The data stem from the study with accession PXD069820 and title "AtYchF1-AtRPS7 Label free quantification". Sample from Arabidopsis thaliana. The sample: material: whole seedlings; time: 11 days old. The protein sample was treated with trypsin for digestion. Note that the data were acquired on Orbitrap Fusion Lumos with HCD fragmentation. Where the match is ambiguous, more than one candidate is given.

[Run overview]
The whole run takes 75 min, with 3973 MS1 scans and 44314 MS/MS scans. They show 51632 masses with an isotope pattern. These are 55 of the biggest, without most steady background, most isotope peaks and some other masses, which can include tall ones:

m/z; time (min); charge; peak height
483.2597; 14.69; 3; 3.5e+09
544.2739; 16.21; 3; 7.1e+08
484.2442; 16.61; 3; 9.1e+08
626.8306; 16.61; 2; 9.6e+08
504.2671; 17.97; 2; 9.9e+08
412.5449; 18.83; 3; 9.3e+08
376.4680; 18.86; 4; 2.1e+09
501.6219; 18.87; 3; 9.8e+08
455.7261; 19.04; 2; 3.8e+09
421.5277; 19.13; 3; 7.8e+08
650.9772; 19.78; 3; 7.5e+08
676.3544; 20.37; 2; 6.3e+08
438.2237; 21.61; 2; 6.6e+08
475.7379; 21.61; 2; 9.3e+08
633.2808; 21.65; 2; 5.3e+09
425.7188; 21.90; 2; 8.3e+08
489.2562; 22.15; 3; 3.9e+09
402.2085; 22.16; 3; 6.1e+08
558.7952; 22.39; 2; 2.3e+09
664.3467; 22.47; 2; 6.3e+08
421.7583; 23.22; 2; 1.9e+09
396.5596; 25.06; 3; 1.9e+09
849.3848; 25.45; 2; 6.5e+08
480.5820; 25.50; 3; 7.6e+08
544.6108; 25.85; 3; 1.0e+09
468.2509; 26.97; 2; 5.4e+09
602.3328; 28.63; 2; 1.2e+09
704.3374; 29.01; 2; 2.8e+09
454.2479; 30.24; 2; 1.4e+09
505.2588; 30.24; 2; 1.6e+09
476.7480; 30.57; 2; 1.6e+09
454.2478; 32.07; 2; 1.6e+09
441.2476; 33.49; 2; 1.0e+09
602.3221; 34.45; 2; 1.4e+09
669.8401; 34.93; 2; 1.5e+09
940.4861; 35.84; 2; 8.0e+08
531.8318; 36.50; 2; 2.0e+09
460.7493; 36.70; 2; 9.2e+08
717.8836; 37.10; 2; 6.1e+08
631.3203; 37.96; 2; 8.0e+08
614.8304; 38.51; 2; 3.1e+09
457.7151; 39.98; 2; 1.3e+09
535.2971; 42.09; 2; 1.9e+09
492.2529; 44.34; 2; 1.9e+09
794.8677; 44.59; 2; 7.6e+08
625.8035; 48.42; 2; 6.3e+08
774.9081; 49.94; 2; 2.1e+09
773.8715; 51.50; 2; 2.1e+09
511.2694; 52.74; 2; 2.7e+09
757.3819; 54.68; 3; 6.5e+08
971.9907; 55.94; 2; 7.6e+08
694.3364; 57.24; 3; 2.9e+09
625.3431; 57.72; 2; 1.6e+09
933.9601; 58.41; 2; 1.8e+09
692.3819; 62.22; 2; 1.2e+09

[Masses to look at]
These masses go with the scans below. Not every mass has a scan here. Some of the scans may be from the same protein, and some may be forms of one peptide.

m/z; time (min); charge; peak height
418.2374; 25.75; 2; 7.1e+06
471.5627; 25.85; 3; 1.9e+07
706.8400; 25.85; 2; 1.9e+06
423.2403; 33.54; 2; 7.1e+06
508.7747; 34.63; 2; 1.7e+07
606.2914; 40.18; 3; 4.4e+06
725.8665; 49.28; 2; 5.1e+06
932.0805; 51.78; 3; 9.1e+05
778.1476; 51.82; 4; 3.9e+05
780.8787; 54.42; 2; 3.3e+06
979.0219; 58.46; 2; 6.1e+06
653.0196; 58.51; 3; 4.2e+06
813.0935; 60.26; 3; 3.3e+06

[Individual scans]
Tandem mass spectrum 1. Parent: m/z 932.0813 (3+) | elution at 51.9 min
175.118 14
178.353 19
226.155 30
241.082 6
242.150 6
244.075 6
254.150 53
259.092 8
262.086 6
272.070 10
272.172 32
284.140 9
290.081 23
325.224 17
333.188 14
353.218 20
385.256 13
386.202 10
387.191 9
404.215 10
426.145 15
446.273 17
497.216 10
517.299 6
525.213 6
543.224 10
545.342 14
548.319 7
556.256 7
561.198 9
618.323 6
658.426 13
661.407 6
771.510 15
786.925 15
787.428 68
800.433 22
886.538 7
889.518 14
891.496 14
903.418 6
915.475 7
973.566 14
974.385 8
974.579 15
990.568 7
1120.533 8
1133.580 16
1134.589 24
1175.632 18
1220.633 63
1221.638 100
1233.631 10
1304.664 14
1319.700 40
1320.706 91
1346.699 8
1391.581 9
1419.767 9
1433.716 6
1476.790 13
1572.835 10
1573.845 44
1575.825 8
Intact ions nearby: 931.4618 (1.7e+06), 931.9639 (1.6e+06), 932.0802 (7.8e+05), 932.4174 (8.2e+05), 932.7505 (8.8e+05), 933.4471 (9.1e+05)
Marked peaks:
ion	m/z
y3+ +QEK	404.215
y4+ +I	517.299
y6+ +PW	800.433
b12+	1391.581
y3-H2O+	386.202
y3-NH3+	387.191
Top candidate: KNSSVEEETEEEVEEDMPWIQEK - 0.60
Probably mixed in: EC[+57.0215]PGVVSC[+57.0215]SDILVLSAR [z=2] - y1+ 175.118, b2+ 290.081, y3+ 333.188, y4+ 446.273, b5+ 543.224, y5+ 545.342, y6+ 658.426, y7+ 771.510, y8+ 886.538, y9+ 973.566, y11+ 1220.633, y12+ 1319.700

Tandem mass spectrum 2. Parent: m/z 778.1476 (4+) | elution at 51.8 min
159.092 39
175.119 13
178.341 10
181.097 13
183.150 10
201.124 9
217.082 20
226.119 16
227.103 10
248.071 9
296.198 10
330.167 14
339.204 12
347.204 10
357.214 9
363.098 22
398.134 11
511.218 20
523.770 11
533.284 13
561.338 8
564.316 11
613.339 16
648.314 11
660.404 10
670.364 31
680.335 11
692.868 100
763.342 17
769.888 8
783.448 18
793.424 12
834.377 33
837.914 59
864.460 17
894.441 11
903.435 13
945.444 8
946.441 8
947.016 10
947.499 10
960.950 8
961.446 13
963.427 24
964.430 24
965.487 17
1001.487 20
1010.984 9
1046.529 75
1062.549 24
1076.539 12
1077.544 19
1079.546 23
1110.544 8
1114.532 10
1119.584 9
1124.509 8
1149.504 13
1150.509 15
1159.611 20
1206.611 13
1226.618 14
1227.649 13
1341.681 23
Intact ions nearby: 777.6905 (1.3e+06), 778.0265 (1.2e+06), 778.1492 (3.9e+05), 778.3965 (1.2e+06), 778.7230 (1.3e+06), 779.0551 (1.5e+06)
Marked peaks:
ion	m/z
y1+ +R	175.119
y5+	613.339
y6+ +G	670.364
y7+ +I	783.448
b6+	680.335
b18++	1001.487
b20++ +PE	1114.532
y11-NH3+	1206.611
imm W	159.092
Top candidate: HLTQEANLQVGHLMWGADPEVIGPNNIR - 0.90
Probably mixed in: AQLEAAC[+57.0215]PSTVSC[+57.0215]ADIVTLATR [z=3] - y3+ 347.204, y5+ 561.338, y6+ 660.404, y10+ 1119.584

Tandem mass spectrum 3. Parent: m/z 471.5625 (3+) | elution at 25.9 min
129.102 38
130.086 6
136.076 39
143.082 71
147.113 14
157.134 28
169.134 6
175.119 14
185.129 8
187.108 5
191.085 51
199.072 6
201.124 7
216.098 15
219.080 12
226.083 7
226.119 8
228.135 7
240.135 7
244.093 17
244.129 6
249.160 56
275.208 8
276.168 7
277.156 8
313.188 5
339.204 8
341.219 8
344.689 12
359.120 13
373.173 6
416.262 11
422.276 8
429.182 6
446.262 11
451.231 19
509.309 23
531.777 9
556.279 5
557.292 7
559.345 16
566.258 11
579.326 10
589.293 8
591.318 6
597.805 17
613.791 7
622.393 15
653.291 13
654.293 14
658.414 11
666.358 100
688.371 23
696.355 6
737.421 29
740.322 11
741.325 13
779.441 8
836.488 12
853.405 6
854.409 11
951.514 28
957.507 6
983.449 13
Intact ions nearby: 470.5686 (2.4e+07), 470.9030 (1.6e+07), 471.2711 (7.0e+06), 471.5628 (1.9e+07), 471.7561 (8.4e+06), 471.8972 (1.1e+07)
Marked peaks:
ion	m/z
y1+ +K	147.113
y2+ +K	275.208
y3+ +F	422.276
y4+ +S	509.309
y5+ +L	622.393
y6+ +D	737.421
y7+ +V	836.488
y8+ +D	951.514
y10++ +NE	597.805
b2+ +SM	219.080
y1-H2O+	129.102
y1-NH3+	130.086
y9-H2O++	531.777
y10-NH3++	589.293
a2+	191.085
int NED	359.120
Top candidate: SMNEDVDLSFKK - 0.99
Probably mixed in: ALDKELSSDFER [z=3] - y1+ 175.119, b2+ 185.129, y3+ 451.231, b5+ 557.292, y4+ 566.258, y5+ 653.291, y6+ 740.322, y7+ 853.405

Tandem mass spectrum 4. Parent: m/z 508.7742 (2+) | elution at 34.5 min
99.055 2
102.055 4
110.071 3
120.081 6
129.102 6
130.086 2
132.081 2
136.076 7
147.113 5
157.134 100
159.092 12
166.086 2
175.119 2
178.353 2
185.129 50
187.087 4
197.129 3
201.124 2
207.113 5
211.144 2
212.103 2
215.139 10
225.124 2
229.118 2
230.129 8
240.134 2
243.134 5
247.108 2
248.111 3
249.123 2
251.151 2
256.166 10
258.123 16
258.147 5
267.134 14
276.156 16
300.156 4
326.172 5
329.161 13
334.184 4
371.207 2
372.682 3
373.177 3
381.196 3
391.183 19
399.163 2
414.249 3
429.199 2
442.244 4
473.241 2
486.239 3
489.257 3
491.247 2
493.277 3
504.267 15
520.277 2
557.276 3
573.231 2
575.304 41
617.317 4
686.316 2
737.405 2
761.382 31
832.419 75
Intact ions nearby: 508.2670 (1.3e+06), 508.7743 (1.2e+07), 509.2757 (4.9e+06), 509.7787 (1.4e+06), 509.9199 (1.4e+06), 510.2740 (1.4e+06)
Marked peaks:
ion	m/z
y1+ +K	147.113
y2+ +E	276.156
y3+ +D	391.183
y4+ +I	504.267
y5+ +A	575.304
y6+ +W	761.382
y6++	381.196
y7+ +A	832.419
b2+ +AI	185.129
b3+ +A	256.166
b4+ +W	442.244
y1-H2O+	129.102
y1-NH3+	130.086
y2-H2O+	258.147
y6-NH3++	372.682
a2+	157.134
a4+	414.249
int ID-CO	201.124
int ID	229.118
int AW-CO	230.129
int AW	258.123
int AID	300.156
int AWA	329.161
int IAW	371.207
int AIDE	429.199
imm E	102.055
imm W	159.092
Top candidate: AIAWAIDEK - 0.99

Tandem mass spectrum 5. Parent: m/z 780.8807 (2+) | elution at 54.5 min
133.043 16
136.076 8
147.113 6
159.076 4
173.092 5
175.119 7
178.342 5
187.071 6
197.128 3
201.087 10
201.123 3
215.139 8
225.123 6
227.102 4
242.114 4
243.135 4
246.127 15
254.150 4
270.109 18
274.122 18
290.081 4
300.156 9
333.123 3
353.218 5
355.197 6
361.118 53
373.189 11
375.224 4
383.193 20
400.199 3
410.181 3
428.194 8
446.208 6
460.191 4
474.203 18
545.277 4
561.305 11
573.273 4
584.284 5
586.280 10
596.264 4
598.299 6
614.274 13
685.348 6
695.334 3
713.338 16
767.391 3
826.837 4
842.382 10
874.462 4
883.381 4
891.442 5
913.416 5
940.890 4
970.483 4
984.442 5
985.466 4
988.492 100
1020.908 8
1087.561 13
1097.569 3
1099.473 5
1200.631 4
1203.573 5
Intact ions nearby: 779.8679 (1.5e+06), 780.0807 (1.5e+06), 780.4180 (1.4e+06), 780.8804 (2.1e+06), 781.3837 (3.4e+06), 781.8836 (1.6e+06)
Marked peaks:
ion	m/z
y1+ +K	147.113
y3+ +VE	375.224
y4+ +W	561.305
y7+ +GSW	891.442
y8+ +P	988.492
y9+ +V	1087.561
y10+ +L	1200.631
b2+ +AE	201.087
b3+ +C[+57.0215]	361.118
b4+ +L	474.203
b5+ +V	573.273
y8-H2O+	970.483
a2+	173.092
a3+	333.123
a4+	446.208
a5+	545.277
int VP	197.128
int PGS	242.114
int C[+57.0215]L-CO	246.127
int VPG	254.150
int C[+57.0215]L	274.122
int EC[+57.0215]	290.081
int C[+57.0215]LV	373.189
int PGSW	428.194
int PGSWW	614.274
int PGSWWV	713.338
imm C(cam)	133.043
Top candidate: AEC[+57.0215]LVPGSWWVEK - 0.99

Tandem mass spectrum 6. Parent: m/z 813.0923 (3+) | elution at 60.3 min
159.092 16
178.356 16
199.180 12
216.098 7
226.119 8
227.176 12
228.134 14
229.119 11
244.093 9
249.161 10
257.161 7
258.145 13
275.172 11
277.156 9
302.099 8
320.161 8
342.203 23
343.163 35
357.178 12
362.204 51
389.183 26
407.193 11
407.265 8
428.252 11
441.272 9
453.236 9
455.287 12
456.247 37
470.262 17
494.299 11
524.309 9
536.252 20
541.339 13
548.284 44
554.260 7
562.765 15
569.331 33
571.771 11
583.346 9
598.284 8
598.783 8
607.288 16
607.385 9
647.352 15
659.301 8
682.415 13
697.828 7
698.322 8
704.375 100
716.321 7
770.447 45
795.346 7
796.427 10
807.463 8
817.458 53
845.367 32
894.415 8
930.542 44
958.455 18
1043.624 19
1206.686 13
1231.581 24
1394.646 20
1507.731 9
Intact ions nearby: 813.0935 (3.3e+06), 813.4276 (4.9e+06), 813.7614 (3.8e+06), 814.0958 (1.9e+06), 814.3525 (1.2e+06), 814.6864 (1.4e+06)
Marked peaks:
ion	m/z
y2+ +QK	275.172
y3+ +S	362.204
y4+ +W	548.284
y5+ +V	647.352
y6+ +G	704.375
y7+ +L	817.458
y8+ +L	930.542
y9+ +L	1043.624
y10+ +Y	1206.686
b6+	659.301
b7+ +G	716.321
b8+ +E	845.367
b9+ +L	958.455
b12+ +TTA	1231.581
b13+ +Y	1394.646
b13++	697.828
b14+ +L	1507.731
y2-H2O+	257.161
y2-NH3+	258.145
b2-NH3+	226.119
b11-H2O++	571.771
b12-H2O++	607.288
int LL-CO	199.180
int SQ	216.098
int LL	227.176
int YL-CO	249.161
int YL	277.156
int DGE	302.099
imm W	159.092
Top candidate: NKSDVDGELTTAYLLLGVWSQK - 0.99

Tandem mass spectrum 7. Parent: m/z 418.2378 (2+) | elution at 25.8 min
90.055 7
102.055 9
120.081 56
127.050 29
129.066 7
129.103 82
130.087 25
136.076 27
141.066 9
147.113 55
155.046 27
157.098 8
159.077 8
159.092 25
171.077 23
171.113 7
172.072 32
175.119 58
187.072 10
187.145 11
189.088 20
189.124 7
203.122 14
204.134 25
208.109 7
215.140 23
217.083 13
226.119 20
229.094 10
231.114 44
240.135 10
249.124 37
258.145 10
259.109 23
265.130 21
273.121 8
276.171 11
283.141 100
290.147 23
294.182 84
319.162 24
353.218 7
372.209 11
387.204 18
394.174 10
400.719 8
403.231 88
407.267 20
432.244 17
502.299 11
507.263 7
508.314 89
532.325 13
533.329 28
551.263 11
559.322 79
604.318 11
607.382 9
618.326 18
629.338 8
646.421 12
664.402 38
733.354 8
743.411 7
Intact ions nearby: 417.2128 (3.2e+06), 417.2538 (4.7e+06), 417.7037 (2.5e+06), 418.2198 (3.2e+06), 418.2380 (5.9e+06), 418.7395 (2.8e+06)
Marked peaks:
ion	m/z
y1+ +K	147.113
y2+ +F	294.182
y3+ +L	407.267
y4+ +T	508.314
y5+ +V	607.382
y6+ +G	664.402
b2+ +GN	172.072
b3+ +G	229.094
y1-H2O+	129.103
y1-NH3+	130.087
y2-H2O+	276.171
b2-NH3+	155.046
int GVT-H2O	240.135
int GVT	258.145
imm F	120.081
Top candidate: GNGVTLFK - 0.99
Probably mixed in: TDWLDGK [z=2] - y2+ 204.134, b2+ 217.083, y3+ 319.162, y4+ 432.244, y5+ 618.326, y6+ 733.354

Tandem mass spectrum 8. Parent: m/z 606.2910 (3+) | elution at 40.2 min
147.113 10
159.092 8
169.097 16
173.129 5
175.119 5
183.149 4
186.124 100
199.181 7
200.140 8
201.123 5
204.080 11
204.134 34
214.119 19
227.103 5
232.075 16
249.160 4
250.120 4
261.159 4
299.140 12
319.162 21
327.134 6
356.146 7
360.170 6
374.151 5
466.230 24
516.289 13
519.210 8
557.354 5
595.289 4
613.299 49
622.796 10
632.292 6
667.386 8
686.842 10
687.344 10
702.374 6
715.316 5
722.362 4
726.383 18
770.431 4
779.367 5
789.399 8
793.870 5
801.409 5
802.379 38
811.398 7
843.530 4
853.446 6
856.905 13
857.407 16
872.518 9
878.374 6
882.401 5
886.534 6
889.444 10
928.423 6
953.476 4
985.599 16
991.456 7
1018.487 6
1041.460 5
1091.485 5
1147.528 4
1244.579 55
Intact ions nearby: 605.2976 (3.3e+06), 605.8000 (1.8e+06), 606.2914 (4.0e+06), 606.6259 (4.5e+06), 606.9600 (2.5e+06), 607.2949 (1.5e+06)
Marked peaks:
ion	m/z
y1+ +K	147.113
y2+ +G	204.134
y3+ +D	319.162
y4+ +F	466.230
y5+ +F	613.299
y6+ +I	726.383
y7+ +Y	889.444
y8+ +E	1018.487
y9+ +E	1147.528
y10+ +P	1244.579
y10++	622.796
y11++ +K	686.842
y12++ +A	722.362
y13++ +C[+57.0215]	802.379
b2+ +NV	214.119
b3+ +C[+57.0215]	374.151
b8+	928.423
b9+ +Y	1091.485
y5-H2O+	595.289
y13-NH3++	793.870
a2+	186.124
int AK	200.140
int C[+57.0215]A-CO	204.080
int PE	227.103
int C[+57.0215]A	232.075
int IF	261.159
int PEE	356.146
int C[+57.0215]AK	360.170
int PEEY	519.210
int PEEYI	632.292
int PEEYIF	779.367
y11++ isotope	687.344
Top candidate: NVC[+57.0215]AKPEEYIFFDGK - 0.99

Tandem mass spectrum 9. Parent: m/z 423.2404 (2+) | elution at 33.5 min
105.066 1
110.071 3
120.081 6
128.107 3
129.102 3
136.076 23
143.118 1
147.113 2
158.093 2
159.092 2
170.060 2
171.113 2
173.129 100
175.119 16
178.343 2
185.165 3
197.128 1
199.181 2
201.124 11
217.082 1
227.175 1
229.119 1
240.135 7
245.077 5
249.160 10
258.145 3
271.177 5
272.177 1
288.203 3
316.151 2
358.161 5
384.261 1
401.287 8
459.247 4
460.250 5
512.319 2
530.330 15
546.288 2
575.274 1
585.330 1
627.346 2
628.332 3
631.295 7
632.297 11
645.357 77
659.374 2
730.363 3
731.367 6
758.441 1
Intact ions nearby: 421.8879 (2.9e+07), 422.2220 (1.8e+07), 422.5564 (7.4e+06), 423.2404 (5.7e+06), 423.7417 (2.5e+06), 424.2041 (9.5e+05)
Marked peaks:
ion	m/z
y1+ +R	175.119
y2+ +L	288.203
y3+ +L	401.287
y4+ +E	530.330
y5+ +D	645.357
y6+ +I	758.441
b2+ +SI	201.124
b3+ +D	316.151
y1-NH3+	158.093
y2-NH3+	271.177
y3-NH3+	384.261
y4-H2O+	512.319
y5-H2O+	627.346
y5-NH3+	628.332
a2+	173.129
int LL-CO	199.181
int DE-CO	217.082
int LL	227.175
int ID	229.119
int DE	245.077
int IDE	358.161
Top candidate: SIDELLR - 0.95

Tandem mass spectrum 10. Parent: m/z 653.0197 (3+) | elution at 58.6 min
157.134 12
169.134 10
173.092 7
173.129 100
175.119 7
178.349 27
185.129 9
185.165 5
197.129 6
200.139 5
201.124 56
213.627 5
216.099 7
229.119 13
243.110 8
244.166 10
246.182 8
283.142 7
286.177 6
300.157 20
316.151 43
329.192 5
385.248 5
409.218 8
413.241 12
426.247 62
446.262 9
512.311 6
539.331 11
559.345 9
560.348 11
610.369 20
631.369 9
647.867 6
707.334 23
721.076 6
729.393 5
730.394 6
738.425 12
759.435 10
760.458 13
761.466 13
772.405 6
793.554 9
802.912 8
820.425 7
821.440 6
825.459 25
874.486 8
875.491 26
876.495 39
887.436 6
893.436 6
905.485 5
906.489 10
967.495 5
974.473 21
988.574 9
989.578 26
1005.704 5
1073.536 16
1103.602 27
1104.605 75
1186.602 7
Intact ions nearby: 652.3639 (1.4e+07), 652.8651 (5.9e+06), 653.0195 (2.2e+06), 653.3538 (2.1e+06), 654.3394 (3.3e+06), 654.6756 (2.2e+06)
Marked peaks:
ion	m/z
y1+ +R	175.119
y3+ +GP	329.192
y4+ +P	426.247
y4++	213.627
y5+ +I	539.331
y6+ +A	610.369
y7+ +Q	738.425
y8+ +S	825.459
b2+ +AL	185.129
b3+ +D	300.157
b4+ +L	413.241
b5+ +V	512.311
y4-NH3+	409.218
a2+	157.134
a4+	385.248
Top candidate: ALDLVEFTGSVSQAIPGPR - 0.99
Probably mixed in: SLDLDSIIAEVK [z=2] - b2+ 201.124, y2+ 246.182, b3+ 316.151, y4+ 446.262, y5+ 559.345, y8+ 874.486

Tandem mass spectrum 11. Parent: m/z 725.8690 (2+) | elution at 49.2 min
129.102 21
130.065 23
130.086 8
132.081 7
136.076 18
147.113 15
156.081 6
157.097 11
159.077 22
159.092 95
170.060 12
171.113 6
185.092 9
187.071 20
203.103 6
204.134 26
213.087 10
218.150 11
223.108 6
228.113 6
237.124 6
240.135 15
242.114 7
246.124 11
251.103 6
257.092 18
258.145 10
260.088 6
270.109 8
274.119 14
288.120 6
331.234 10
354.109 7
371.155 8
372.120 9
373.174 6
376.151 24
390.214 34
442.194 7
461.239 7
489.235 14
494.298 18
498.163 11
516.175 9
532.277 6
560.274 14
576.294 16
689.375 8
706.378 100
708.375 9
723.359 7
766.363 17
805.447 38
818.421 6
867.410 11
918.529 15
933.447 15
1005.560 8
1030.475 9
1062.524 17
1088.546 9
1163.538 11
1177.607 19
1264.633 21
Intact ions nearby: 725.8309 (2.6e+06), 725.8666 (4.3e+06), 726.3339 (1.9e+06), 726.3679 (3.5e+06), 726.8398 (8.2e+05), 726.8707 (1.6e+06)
Marked peaks:
ion	m/z
y1+ +K	147.113
y2+ +A	218.150
y3+ +L	331.234
y4+ +Y	494.298
y6+ +PD	706.378
y7+ +V	805.447
y8+ +I	918.529
y9+ +S	1005.560
y11+ +DG	1177.607
y12+ +S	1264.633
b2+ +WS	274.119
y1-H2O+	129.102
y1-NH3+	130.086
a2+	246.124
int PD-CO	185.092
int PD	213.087
int GSI-H2O	240.135
int GSI	258.145
int SDG	260.088
int DGSI	373.174
int PDY	376.151
int PDYL	489.235
int PDYLA	560.274
imm Y	136.076
imm W	159.092
Top candidate: WSDGSIVPDYLAK - 0.90
Probably mixed in: DATTEDELWWGK [z=2] - b2+ 187.071, y2+ 204.134, b3+ 288.120, y3+ 390.214, y4+ 576.294, y5+ 689.375, y6+ 818.421, y7+ 933.447, y9+ 1163.538

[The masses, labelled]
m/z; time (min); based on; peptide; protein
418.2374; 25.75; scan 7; GNGVTLFK; CLPT1
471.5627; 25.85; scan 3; SMNEDVDLSFKK; CLPT1
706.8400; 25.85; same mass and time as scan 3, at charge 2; SMNEDVDLSFKK; CLPT1
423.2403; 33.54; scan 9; SIDELLR; MAH20.10
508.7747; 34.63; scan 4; AIAWAIDEK; CLPT1
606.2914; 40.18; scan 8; NVC[+57.0215]AKPEEYIFFDGK; MVP1
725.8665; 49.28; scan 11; WSDGSIVPDYLAK; MVP1
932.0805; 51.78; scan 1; KNSSVEEETEEEVEEDMPWIQEK (uncertain); MAH20.10, if the peptide is right
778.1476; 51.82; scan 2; HLTQEANLQVGHLMWGADPEVIGPNNIR; MVP1
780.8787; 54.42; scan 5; AEC[+57.0215]LVPGSWWVEK; At2g42690
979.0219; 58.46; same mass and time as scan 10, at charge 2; ALDLVEFTGSVSQAIPGPR; MAH20.10
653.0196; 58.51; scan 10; ALDLVEFTGSVSQAIPGPR; MAH20.10
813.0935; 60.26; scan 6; NKSDVDGELTTAYLLLGVWSQK; CLPT1

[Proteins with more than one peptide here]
- Scans 2, 8 and 11: 3 peptides of Inactive GDSL esterase/lipase-like protein 25 (MVP1, Q7XA74). These scans cover residues 92-104 and 316-358 of its 417 residues.
- Scans 3, 4, 6 and 7: 4 peptides of ATP-dependent Clp protease ATP-binding subunit CLPT1, chloroplastic (CLPT1, Q93WL3). These scans cover residues 132-139, 170-200 and 224-235 of its 238 residues.
- Scans 9 and 10: 2 peptides of Ribosomal RNA small subunit methyltransferase J (MAH20.10, Q93VT6). These scans cover residues 91-109 and 161-167 of its 346 residues. Scan 1 may belong here too.